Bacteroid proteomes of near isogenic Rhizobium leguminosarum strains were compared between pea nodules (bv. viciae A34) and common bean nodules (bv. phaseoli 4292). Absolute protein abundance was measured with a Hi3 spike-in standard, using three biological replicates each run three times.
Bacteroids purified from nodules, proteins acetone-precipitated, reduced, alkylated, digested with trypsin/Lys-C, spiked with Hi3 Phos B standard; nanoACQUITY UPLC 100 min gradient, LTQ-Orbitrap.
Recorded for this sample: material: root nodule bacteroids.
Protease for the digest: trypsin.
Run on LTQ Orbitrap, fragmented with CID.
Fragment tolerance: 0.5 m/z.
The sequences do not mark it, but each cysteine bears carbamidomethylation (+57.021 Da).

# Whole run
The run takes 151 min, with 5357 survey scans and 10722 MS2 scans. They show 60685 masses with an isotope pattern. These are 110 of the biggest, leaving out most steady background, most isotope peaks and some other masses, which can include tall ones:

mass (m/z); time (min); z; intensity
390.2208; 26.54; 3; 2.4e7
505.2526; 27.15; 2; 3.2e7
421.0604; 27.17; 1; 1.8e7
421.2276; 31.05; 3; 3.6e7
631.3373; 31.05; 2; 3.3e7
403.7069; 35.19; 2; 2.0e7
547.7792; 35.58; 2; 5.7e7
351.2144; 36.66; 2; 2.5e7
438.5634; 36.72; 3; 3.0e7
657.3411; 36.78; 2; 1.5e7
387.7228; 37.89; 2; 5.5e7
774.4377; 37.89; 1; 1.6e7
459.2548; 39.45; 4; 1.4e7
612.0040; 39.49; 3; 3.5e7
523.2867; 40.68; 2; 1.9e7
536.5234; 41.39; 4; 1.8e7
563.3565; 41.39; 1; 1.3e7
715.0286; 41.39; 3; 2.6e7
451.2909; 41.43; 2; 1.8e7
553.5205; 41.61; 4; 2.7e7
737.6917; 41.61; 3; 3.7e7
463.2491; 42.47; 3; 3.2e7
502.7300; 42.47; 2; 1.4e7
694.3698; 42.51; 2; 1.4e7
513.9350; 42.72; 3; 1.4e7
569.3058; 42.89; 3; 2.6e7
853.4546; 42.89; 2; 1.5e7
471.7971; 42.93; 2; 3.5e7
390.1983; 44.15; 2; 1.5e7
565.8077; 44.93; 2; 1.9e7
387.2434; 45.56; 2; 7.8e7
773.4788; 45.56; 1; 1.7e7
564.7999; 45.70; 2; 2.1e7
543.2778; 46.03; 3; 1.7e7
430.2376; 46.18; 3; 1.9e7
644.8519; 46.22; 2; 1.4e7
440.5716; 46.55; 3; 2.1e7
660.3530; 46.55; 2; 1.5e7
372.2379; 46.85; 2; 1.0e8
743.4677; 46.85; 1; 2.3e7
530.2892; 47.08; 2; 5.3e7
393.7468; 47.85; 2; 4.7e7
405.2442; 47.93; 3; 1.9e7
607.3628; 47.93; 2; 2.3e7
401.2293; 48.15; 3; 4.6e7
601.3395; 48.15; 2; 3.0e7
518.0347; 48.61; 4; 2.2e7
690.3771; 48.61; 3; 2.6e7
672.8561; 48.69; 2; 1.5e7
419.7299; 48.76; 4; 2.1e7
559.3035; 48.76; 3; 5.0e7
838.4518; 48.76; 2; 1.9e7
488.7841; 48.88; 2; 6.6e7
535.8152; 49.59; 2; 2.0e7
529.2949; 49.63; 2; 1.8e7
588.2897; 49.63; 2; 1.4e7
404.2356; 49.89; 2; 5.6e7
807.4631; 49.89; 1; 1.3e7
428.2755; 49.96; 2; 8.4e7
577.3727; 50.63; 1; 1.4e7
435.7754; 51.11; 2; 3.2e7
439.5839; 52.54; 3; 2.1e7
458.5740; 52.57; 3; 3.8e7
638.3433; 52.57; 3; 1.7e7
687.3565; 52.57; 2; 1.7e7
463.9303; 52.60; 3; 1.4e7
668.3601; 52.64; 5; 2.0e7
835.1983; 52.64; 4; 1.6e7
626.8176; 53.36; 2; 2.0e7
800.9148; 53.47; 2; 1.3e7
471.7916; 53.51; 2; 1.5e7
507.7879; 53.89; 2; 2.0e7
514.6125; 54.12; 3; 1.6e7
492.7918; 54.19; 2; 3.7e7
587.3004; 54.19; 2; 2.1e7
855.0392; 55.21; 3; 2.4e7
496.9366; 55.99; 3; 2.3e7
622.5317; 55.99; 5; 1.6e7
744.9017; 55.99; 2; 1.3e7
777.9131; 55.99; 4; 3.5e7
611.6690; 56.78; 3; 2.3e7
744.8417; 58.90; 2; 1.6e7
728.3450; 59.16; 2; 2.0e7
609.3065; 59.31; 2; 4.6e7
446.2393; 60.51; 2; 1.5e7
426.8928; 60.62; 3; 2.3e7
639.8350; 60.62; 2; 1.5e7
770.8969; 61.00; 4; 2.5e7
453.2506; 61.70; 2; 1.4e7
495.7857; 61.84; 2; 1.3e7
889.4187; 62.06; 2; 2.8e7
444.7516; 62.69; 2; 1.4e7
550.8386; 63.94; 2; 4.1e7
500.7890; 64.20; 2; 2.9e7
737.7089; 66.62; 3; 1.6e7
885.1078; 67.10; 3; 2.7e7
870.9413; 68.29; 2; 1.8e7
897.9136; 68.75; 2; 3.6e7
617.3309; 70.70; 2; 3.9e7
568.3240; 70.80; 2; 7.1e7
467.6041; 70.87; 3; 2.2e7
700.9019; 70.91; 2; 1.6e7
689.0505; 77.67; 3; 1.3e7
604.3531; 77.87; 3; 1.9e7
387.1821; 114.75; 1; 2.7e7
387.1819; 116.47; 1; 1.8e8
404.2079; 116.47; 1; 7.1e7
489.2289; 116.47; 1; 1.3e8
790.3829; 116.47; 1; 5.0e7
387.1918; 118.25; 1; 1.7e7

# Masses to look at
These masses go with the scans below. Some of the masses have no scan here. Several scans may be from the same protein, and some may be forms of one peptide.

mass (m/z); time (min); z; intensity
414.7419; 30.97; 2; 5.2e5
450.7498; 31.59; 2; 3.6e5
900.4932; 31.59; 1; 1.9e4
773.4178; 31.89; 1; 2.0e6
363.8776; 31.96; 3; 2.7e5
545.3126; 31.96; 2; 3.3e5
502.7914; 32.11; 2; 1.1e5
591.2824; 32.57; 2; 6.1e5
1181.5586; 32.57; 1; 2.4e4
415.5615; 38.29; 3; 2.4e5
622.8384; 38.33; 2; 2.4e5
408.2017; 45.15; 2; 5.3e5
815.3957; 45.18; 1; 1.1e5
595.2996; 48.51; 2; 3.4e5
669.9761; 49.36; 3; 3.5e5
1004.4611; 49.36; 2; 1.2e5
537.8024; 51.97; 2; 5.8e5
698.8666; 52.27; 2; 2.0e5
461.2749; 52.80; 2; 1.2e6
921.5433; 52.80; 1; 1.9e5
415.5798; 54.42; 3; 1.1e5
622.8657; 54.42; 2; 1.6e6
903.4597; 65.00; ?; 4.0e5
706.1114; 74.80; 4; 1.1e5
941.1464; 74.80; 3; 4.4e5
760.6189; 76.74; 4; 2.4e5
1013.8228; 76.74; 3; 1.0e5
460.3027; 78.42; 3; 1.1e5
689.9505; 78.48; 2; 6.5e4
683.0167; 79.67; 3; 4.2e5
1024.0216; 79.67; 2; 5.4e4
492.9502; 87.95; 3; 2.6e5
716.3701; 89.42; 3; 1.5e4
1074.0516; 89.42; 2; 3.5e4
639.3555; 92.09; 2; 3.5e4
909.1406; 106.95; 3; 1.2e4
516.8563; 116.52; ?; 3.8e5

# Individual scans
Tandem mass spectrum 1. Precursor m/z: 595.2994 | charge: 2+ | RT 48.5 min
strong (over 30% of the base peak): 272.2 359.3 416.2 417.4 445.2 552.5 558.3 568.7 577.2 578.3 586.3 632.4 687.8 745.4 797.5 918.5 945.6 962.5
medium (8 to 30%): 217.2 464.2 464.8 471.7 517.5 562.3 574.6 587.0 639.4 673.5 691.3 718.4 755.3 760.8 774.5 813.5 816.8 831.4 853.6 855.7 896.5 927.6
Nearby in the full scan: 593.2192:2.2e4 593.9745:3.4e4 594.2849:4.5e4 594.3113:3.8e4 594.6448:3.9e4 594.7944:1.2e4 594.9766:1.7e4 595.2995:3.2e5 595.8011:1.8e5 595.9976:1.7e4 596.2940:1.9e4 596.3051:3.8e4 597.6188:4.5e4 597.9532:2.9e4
Call: MIEAIDTGSPR
Conf.: 99%
Peaks accounted for:
632.4: y6
586.3: p-H2O++
945.6: y9
558.3: b5
745.4: y7
359.3: y3
918.5: b9
272.2: y2
416.2: y4
445.2: b4
831.4: b8
217.2: a2
774.5: b7
813.5: b8-H2O
673.5: b6

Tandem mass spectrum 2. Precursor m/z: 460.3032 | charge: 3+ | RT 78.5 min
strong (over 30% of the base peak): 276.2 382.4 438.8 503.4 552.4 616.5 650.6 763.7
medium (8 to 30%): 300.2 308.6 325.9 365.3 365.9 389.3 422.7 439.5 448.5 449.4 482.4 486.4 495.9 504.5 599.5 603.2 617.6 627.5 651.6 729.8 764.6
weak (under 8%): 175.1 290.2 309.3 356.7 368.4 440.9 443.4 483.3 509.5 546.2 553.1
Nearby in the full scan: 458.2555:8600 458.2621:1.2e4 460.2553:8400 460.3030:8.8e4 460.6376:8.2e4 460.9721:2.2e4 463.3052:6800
Call: RLLVPAIINLTR
Conf.: 99%
Peaks accounted for:
503.4: y4
650.6: b6
382.4: b7++
438.8: b8++
763.7: b7
552.4: b10++
616.5: y5
276.2: y2
482.4: b4
389.3: y3
449.4: y8++
599.5: y5-NH3
764.6: b7 M+1
617.6: y5 M+1
365.3: y6++ or b3-H2O
651.6: b6 M+1
504.5: y4 M+1
603.2: b11++ or y11-H2O++
325.9: b6++
495.9: b9++
175.1: y1
483.3: b4 M+1

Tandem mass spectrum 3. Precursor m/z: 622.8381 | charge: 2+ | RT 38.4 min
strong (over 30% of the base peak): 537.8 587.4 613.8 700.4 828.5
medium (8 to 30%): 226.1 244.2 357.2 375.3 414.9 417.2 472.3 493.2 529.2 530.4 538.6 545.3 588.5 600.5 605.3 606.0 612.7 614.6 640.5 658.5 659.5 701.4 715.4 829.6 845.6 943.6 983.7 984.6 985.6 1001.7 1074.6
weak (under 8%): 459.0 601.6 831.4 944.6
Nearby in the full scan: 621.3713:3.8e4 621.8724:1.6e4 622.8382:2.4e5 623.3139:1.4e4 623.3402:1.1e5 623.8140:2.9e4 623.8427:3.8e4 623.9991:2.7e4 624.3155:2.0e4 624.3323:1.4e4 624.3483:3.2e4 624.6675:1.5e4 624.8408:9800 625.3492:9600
Call: AVMDKIGGTQPK
Conf.: 99%
Peaks accounted for:
587.4: y6
700.4: y7
537.8: y10++
613.8: p-H2O++
828.5: y8
658.5: b6
1074.6: y10
701.4: y7 M+1
244.2: y2
943.6: y9
530.4: y5
588.5: y6 M+1
226.1: y2-H2O
417.2: b4
1001.7: b10
472.3: y9++
829.6: y8 M+1
545.3: b5
414.9: y8++
715.4: b7
659.5: b6 M+1
984.6: b10-NH3
845.6: a9
944.6: y9 M+1

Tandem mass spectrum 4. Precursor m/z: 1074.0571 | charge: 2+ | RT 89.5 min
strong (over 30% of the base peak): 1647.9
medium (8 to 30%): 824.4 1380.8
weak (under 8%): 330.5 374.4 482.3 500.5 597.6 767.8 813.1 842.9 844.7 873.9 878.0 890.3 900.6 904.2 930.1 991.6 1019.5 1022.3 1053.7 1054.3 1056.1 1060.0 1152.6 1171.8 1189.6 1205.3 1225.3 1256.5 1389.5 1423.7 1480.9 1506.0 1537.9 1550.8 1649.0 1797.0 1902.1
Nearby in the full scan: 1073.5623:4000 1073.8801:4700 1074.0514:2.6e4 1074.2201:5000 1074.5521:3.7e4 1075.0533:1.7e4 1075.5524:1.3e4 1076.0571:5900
Call: TLDAVPGIDLDDYASELIAR
Conf.: 90%
Peaks accounted for:
1647.9: y15
1380.8: y12
824.4: y15++
1152.6: y10
1649.0: y15 M+1
482.3: b5-H2O
500.5: b5
900.6: y17-H2O++
1902.1: b18
330.5: b3
1019.5: y9-H2O
1550.8: y14
597.6: b6

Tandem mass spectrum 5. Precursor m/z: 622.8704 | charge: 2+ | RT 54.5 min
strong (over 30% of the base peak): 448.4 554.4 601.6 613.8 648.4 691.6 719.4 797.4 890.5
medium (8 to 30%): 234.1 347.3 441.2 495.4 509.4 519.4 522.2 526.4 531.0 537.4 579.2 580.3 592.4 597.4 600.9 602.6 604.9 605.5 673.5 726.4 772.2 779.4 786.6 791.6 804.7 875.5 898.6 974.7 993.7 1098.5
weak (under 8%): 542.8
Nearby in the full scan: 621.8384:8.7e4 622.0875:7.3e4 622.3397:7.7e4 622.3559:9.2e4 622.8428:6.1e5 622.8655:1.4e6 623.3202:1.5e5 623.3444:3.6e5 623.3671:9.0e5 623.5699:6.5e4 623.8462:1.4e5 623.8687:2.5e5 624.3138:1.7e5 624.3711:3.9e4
Call: AAQVALATATLSK
Conf.: 90%
Peaks accounted for:
613.8: p-H2O++
448.4: y4
691.6: y7
554.4: b6
797.4: b9
779.4: b9-H2O
673.5: y7-H2O
804.7: y8
519.4: y5
597.4: a7
726.4: b8
875.5: y9
441.2: b5
993.7: b11-H2O
347.3: y3
1098.5: b12
898.6: b10
526.4: a6
537.4: b6-NH3
974.7: y10
234.1: y2
542.8: y11-H2O++

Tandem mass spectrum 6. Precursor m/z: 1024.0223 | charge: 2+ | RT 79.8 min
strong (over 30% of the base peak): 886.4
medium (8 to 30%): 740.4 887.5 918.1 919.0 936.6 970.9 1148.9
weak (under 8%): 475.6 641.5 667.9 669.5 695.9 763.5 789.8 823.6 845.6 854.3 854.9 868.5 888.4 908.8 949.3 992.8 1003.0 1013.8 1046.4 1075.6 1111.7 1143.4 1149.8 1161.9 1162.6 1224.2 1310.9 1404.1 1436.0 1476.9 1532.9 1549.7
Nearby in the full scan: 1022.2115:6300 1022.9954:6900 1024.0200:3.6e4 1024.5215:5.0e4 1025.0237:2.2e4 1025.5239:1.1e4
Call: VIWVNTWFDPGKEADAAK
Conf.: 99%
Peaks accounted for:
886.4: y9
887.5: y9 M+1
918.1: y16++
1148.9: y11
868.5: y9-H2O
1046.4: b8
1149.8: y11 M+1
1549.7: y14
1143.4: b9-H2O
667.9: y12++

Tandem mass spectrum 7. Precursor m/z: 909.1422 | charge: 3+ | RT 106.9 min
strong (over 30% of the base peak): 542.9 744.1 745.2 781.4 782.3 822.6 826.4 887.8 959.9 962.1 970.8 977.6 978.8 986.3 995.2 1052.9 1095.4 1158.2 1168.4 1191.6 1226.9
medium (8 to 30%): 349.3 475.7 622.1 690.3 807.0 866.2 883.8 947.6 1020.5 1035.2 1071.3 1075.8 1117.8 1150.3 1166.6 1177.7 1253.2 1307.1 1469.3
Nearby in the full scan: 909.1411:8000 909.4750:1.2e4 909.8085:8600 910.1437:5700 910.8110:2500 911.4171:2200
Call: TGTAGYIATFPIPEVVMGINAFEAGAK
Conf.: 40%
Peaks accounted for:
1052.9: b21++
977.6: y10
959.9: b19++
622.1: y6
866.2: b17-H2O++

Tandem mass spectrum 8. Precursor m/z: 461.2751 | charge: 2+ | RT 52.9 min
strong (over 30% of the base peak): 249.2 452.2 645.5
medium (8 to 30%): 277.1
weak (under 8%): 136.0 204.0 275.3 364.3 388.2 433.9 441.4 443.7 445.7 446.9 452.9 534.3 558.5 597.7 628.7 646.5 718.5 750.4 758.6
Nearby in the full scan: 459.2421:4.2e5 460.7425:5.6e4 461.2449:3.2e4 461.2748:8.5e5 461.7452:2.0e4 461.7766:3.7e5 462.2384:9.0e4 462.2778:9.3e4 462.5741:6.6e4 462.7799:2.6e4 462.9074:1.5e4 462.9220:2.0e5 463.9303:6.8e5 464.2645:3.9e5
Call: YISGIIAGK
Conf.: 99%
Peaks accounted for:
645.5: y7
452.2: p-H2O++
249.2: a2
277.1: b2
558.5: y6
275.3: y3
646.5: y7 M+1
388.2: y4
204.0: y2
718.5: b7
364.3: b3

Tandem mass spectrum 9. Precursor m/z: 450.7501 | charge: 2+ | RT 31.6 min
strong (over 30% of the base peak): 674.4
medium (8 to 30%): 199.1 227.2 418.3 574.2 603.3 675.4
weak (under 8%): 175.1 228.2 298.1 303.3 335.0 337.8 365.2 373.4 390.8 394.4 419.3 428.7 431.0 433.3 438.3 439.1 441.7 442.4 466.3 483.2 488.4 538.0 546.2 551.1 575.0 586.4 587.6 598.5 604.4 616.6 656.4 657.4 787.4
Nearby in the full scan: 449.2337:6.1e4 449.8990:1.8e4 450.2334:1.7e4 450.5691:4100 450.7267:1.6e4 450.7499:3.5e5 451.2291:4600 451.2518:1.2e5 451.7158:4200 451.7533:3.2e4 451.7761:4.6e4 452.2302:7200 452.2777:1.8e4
Call: LLQQENR
Conf.: 95%
Peaks accounted for:
674.4: y5
227.2: b2
675.4: y5 M+1
199.1: a2
418.3: y3
441.7: p-H2O++
337.8: y5++
394.4: y6++
546.2: y4
483.2: b4
419.3: y3 M+1
175.1: y1

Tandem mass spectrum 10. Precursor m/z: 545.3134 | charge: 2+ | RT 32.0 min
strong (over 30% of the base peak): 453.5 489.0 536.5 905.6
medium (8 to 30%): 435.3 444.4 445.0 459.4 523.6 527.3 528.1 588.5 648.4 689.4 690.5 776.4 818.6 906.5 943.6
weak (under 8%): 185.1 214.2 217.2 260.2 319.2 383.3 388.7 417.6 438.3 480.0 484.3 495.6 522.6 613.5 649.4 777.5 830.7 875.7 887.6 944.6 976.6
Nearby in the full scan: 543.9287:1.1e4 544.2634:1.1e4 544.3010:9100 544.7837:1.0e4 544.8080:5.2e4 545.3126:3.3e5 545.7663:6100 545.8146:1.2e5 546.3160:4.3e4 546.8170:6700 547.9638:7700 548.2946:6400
Call: LASETEAKIK
Conf.: 99%
Peaks accounted for:
536.5: p-H2O++
453.5: y8++
905.6: y8
489.0: y9++
689.4: y6
444.4: y8-H2O++
906.5: y8 M+1
943.6: b9
459.4: y4
818.6: y7
690.5: y6 M+1
588.5: y5
185.1: b2
383.3: b4-H2O
887.6: y8-H2O
944.6: b9 M+1
613.5: b6-H2O
976.6: y9
260.2: y2
830.7: b8
484.3: b5-H2O

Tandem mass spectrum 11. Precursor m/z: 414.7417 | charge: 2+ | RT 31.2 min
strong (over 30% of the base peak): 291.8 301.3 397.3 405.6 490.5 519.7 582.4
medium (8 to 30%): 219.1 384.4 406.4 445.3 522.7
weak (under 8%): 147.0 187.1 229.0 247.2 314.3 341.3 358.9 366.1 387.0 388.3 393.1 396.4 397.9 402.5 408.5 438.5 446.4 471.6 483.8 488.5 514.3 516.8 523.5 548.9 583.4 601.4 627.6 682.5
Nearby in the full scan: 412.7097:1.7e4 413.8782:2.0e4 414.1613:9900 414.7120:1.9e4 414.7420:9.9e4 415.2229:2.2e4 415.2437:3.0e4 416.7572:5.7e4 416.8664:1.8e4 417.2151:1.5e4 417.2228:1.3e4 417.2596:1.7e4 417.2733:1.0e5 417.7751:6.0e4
Call: FVHGQIK
Conf.: 55%
Peaks accounted for:
291.8: y5++
582.4: y5
405.6: p-H2O++
445.3: y4
384.4: b3
219.1: a2
682.5: b6
583.4: y5 M+1
446.4: y4 M+1
388.3: y3
366.1: b3-H2O
247.2: b2

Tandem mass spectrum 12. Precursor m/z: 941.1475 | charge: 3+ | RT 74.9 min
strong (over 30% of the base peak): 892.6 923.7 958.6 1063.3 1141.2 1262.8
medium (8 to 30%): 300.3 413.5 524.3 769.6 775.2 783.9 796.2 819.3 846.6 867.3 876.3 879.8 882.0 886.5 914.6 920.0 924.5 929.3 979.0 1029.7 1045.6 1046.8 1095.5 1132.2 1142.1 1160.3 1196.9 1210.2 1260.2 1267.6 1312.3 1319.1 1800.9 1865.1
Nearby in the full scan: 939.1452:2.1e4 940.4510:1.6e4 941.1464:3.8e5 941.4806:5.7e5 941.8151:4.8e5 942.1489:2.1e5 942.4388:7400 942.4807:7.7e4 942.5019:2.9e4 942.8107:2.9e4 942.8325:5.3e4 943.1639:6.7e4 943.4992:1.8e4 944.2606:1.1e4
Call: ALIDQGVDILAQHTDTTAPMQVAEQR
Conf.: 99%
Peaks accounted for:
958.6: y8
923.7: b18-H2O++
1262.8: y23++
892.6: y16++
1063.3: y19++
1141.2: y21++
879.8: y24+++
1319.1: y24++
796.2: b15++
1160.3: b22++
1029.7: y9
846.6: b16++
524.3: b5-NH3
1260.2: b24++
1132.2: y21-H2O++
783.9: y14-H2O++

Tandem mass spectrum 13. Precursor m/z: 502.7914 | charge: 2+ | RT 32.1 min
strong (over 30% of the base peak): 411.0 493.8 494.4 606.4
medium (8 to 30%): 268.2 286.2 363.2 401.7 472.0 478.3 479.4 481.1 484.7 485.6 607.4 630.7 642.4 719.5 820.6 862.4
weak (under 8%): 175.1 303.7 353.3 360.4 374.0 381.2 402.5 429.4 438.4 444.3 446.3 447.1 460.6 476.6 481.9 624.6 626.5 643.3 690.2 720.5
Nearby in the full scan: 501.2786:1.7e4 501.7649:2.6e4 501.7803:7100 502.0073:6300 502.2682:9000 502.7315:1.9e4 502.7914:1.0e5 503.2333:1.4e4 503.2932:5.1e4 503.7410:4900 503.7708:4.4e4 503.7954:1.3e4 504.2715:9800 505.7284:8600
Call: LATLKDSTR
Conf.: 98%
Peaks accounted for:
493.8: p-H2O++
411.0: y7++
606.4: y5
478.3: y4
363.2: y3
820.6: y7
719.5: y6
642.4: b6
607.4: y5 M+1
268.2: b3-H2O
286.2: b3
479.4: y4 M+1
446.3: y8++
381.2: b4-H2O
303.7: y5++
720.5: y6 M+1
624.6: b6-H2O
175.1: y1
360.4: y6++
643.3: b6 M+1

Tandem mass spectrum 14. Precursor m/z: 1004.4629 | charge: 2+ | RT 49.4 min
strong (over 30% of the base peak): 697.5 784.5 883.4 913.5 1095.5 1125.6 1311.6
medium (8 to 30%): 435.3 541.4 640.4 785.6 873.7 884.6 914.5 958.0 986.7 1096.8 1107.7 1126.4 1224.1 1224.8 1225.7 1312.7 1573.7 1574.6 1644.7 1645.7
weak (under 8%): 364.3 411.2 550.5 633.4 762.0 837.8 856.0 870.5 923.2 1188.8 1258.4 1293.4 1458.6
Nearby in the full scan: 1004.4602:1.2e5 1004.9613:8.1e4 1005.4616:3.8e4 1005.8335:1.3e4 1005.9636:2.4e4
Call: GSVPARTDVPDTDFDACGK
Conf.: 90%
Peaks accounted for:
883.4: b9 or y16++
784.5: b8
1125.6: y10
1311.6: b13
913.5: y8
1095.5: b11
697.5: y6
1573.7: b15
435.3: y4
1224.8: y11
1225.7: y11 M+1
785.6: b8 M+1
1312.7: b13 M+1
1644.7: b16
1574.6: b15 M+1
914.5: y8 M+1
1645.7: b16 M+1
1126.4: y10 M+1
364.3: y3
1458.6: b14
1293.4: b13-H2O

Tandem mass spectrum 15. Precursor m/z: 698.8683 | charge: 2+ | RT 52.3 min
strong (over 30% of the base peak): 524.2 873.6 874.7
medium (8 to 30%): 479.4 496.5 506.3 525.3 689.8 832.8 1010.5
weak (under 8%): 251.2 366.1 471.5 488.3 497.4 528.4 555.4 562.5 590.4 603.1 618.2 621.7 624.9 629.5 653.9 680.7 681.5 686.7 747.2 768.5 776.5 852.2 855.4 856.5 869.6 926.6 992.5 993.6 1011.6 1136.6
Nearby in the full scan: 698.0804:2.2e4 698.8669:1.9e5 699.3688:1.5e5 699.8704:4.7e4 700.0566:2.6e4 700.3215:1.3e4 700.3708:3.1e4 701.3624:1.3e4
Call: SGELHPFTGPINK
Conf.: 99%
Peaks accounted for:
873.6: y8
524.2: b5
874.7: y8 M+1
496.5: a5
506.3: b5-H2O
689.8: p-H2O++
1010.5: y9
525.3: b5 M+1
1136.6: b11
776.5: y7
856.5: y8-NH3
768.5: b7
629.5: y6
869.6: b8
562.5: y10++
992.5: y9-H2O
926.6: b9
1011.6: y9 M+1
528.4: y5
471.5: y4

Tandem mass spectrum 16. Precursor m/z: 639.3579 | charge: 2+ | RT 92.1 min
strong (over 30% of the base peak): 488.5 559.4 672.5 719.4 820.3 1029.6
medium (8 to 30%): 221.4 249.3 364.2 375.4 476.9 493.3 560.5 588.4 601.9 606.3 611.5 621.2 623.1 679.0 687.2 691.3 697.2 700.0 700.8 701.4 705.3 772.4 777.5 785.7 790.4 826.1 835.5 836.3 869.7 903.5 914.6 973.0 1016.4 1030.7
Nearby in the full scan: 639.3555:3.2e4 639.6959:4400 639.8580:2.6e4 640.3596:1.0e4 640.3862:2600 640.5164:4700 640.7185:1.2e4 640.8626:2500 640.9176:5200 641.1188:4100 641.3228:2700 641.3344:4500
Call: TFDELIALLDK
Conf.: 98%
Peaks accounted for:
1029.6: y9
672.5: y6
719.4: b6
559.4: y5
488.5: y4
364.2: b3
249.3: b2
790.4: b7
785.7: y7
606.3: b5
903.5: b8
914.6: y8
772.4: b7-H2O
1030.7: y9 M+1
493.3: b4
588.4: b5-H2O
701.4: b6-H2O
375.4: y3
560.5: y5 M+1

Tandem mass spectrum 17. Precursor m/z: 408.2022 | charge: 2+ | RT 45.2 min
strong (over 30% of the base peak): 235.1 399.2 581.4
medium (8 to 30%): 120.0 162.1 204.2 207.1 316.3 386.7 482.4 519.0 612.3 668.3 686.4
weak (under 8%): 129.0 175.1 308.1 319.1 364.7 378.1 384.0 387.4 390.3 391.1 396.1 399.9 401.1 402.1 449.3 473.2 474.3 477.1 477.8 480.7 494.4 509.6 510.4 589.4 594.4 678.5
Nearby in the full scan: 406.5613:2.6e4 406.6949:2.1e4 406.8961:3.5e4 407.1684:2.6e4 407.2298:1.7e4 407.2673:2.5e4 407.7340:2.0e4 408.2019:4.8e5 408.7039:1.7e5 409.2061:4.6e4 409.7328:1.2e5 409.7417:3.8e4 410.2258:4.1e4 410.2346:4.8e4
Call: FSVYDGK
Conf.: 99%
Peaks accounted for:
581.4: y5
399.2: p-H2O++
235.1: b2
482.4: y4
668.3: y6
207.1: a2
204.2: y2
612.3: b5
316.3: b3-H2O
319.1: y3

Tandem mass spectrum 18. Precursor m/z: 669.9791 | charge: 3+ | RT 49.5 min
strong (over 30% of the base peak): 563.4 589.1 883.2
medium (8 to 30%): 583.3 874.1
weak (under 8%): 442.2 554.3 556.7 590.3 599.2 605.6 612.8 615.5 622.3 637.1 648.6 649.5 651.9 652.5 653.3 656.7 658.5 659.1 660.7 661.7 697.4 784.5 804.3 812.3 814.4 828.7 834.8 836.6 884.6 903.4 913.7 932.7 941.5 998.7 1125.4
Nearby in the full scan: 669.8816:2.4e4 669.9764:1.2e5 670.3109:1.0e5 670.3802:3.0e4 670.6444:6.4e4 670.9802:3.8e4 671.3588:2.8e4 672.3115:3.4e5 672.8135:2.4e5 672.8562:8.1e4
The same neutral mass as scan 14, at another charge and at about the same time. Recurring here: that scan's b8, y6 and y10.
Call: GSVPARTDVPDTDFDACGK
Conf.: 90%
Peaks accounted for:
883.2: y16++
563.4: y10++
589.1: y16+++
583.3: y16-H2O+++ or y16-NH3+++
874.1: y16-H2O++
1125.4: y10
442.2: b9++
612.8: y11++
697.4: y6
784.5: b8
812.3: y7

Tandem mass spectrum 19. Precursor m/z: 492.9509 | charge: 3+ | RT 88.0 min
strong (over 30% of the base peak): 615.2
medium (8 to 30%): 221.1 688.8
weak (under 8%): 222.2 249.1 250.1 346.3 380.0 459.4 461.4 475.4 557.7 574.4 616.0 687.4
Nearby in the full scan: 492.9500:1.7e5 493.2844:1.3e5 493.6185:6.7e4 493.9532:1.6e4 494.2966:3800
Against scan 16, the neutral mass is about 199.13 Da heavier. Shared peaks include scan 16's b2. Moved by the same mass: that scan's y3 to 574.4 (y5 here), y4 to 687.4 (y6 here).
Call: TFDELIALLDKAK
Conf.: 70%
Alternative assignments: TFEDLIALLDKAK, probability 25%
Peaks accounted for (top candidate):
615.2: y11++
688.8: y12++
221.1: a2
249.1: b2
459.4: y12+++
380.0: y7++
574.4: y5
346.3: y3
687.4: y6

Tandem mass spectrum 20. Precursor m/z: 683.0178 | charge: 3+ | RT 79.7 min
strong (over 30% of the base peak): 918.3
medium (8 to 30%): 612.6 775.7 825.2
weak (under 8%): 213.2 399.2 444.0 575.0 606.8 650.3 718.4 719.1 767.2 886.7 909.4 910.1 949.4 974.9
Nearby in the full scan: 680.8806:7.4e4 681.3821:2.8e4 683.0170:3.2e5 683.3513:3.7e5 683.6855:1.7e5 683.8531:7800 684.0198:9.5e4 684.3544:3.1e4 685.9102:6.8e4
Call: VIWVNTWFDPGKEADAAK
Conf.: 90%
Peaks accounted for:
918.3: y16++
612.6: b5 or y16+++
825.2: y15++
775.7: y14++
444.0: y9++

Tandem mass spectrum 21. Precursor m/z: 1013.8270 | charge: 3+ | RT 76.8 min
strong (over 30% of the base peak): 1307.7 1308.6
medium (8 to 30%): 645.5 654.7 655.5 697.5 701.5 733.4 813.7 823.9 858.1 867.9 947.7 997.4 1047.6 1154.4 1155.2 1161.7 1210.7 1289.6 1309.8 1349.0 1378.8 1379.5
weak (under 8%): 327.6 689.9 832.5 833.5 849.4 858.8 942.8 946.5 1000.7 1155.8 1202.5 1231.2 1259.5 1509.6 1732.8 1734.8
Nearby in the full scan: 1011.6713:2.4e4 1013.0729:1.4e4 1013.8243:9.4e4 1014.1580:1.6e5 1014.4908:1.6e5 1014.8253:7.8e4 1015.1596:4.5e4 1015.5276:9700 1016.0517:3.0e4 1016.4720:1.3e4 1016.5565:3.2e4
Call: SEQSWDGLKDGILTMAPYTNMPDDVKK
Conf.: 90%
Peaks accounted for:
1307.7: y11
1308.6: y11 M+1
654.7: y11++
701.5: y6
1378.8: y12
1154.4: y21++
1289.6: y11-H2O
1047.6: y9
947.7: y17++
997.4: b18++
858.1: b16-H2O++
1210.7: y10
733.4: b6
1732.8: b16
1509.6: y13
946.5: y8
832.5: y7
689.9: y12++

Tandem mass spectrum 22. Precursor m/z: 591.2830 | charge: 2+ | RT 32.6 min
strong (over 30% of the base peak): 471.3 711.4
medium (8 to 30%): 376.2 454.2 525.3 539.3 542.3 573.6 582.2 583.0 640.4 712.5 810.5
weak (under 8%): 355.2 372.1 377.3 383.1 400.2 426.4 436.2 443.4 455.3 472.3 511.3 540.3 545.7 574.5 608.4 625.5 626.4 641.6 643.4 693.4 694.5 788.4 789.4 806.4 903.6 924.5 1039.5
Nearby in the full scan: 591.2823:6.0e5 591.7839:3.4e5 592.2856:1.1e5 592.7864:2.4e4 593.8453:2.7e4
Call: AADNVATYNSR
Conf.: 99%
Peaks accounted for:
711.4: y6
471.3: b5
640.4: y5
582.2: p-H2O++
454.2: b5-NH3
712.5: y6 M+1
539.3: y4
376.2: y3
525.3: b6-NH3
810.5: y7
542.3: b6
693.4: y6-H2O
626.4: b7-NH3
641.6: y5 M+1
443.4: a5
789.4: b8-NH3
472.3: b5 M+1
372.1: b4
643.4: b7
806.4: b8
924.5: y8
694.5: y6-H2O M+1
1039.5: y9
625.5: b7-H2O
788.4: b8-H2O
455.3: b5-NH3 M+1
540.3: y4 M+1
377.3: y3 M+1
355.2: b4-NH3

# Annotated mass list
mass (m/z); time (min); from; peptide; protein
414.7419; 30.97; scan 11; FVHGQIK (uncertain); ABC transporter substrate-binding protein (A0ACD5F973), if the peptide is right
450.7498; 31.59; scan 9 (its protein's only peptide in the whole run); LLQQENR; Inner centromere protein ARK-binding domain-containing protein (A0A9D5ADG1) (rests on one peptide)
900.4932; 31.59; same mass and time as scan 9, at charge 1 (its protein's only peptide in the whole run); LLQQENR; Inner centromere protein ARK-binding domain-containing protein (A0A9D5ADG1) (rests on one peptide)
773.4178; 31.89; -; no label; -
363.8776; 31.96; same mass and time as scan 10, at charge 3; LASETEAKIK; BMP family ABC transporter substrate-binding protein (A0A2Z4YAA1)
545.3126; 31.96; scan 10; LASETEAKIK; BMP family ABC transporter substrate-binding protein (A0A2Z4YAA1)
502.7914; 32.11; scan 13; LATLKDSTR; 2-keto-4-pentenoate hydratase (A0A154I9T9)
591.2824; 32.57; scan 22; AADNVATYNSR; BMP family ABC transporter substrate-binding protein (A0A2Z4YAA1)
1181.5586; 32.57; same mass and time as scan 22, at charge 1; AADNVATYNSR; BMP family ABC transporter substrate-binding protein (A0A2Z4YAA1)
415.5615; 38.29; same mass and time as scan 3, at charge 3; AVMDKIGGTQPK; ABC transporter substrate-binding protein (A0ACD5F973)
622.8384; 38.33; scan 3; AVMDKIGGTQPK; ABC transporter substrate-binding protein (A0ACD5F973)
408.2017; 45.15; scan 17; FSVYDGK; ABC transporter substrate-binding protein (A0ACD5F973)
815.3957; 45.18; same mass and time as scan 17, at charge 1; FSVYDGK; ABC transporter substrate-binding protein (A0ACD5F973)
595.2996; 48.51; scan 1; MIEAIDTGSPR; 2-keto-4-pentenoate hydratase (A0A154I9T9)
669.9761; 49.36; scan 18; GSVPARTDVPDTDFDACGK; ABC transporter substrate-binding protein (A0ACD5F973)
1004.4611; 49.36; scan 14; GSVPARTDVPDTDFDACGK; ABC transporter substrate-binding protein (A0ACD5F973)
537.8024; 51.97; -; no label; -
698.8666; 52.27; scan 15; SGELHPFTGPINK; BMP family ABC transporter substrate-binding protein (A0A2Z4YAA1)
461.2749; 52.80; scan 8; YISGIIAGK; BMP family ABC transporter substrate-binding protein (A0A2Z4YAA1)
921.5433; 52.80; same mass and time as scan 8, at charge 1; YISGIIAGK; BMP family ABC transporter substrate-binding protein (A0A2Z4YAA1)
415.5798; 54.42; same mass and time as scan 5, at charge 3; AAQVALATATLSK; ABC transporter substrate-binding protein (A0ACD5F973)
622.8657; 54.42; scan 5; AAQVALATATLSK; ABC transporter substrate-binding protein (A0ACD5F973)
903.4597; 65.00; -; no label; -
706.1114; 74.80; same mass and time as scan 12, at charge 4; ALIDQGVDILAQHTDTTAPMQVAEQR; BMP family ABC transporter substrate-binding protein (A0A2Z4YAA1)
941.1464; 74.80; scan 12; ALIDQGVDILAQHTDTTAPMQVAEQR; BMP family ABC transporter substrate-binding protein (A0A2Z4YAA1)
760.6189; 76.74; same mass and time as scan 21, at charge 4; SEQSWDGLKDGILTMAPYTNMPDDVKK; BMP family ABC transporter substrate-binding protein (A0A2Z4YAA1)
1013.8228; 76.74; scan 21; SEQSWDGLKDGILTMAPYTNMPDDVKK; BMP family ABC transporter substrate-binding protein (A0A2Z4YAA1)
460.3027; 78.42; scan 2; RLLVPAIINLTR; zwf
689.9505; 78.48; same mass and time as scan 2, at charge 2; RLLVPAIINLTR; zwf
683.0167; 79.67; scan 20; VIWVNTWFDPGKEADAAK; BMP family ABC transporter substrate-binding protein (A0A2Z4YAA1)
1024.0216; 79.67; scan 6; VIWVNTWFDPGKEADAAK; BMP family ABC transporter substrate-binding protein (A0A2Z4YAA1)
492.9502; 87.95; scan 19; TFDELIALLDKAK (uncertain); ABC transporter substrate-binding protein (A0ACD5F973), if the peptide is right
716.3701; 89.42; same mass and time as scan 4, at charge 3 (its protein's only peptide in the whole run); TLDAVPGIDLDDYASELIAR; D-mannonate oxidoreductase (A0A154ILV9) (rests on one peptide)
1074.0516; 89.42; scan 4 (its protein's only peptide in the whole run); TLDAVPGIDLDDYASELIAR; D-mannonate oxidoreductase (A0A154ILV9) (rests on one peptide)
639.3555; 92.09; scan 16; TFDELIALLDK; ABC transporter substrate-binding protein (A0ACD5F973)
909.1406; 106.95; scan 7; TGTAGYIATFPIPEVVMGINAFEAGAK (only a guess); BMP family ABC transporter substrate-binding protein (A0A2Z4YAA1), if the peptide is right
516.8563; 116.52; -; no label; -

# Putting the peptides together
- Scans 1 and 13: 2 peptides of 2-keto-4-pentenoate hydratase (A4A59_03845, A0A154I9T9). These scans cover residues 3-11 and 292-302 of its 341 residues.
- Scans 3, 5, 14, 16, 17 and 18: 5 peptides of ABC transporter substrate-binding protein (A4A59_007915, A0ACD5F973). These scans cover residues 128-134, 153-175, 316-328 and 339-357 of its 420 residues. Scans 11 and 19 may belong here too.
- Scans 6, 8, 10, 12, 15, 20, 21 and 22: 7 peptides of BMP family ABC transporter substrate-binding protein (DLJ82_0557, A0A2Z4YAA1). These scans cover residues 122-132, 138-146, 186-229 and 274-323 of its 358 residues. Scan 7 may belong here too.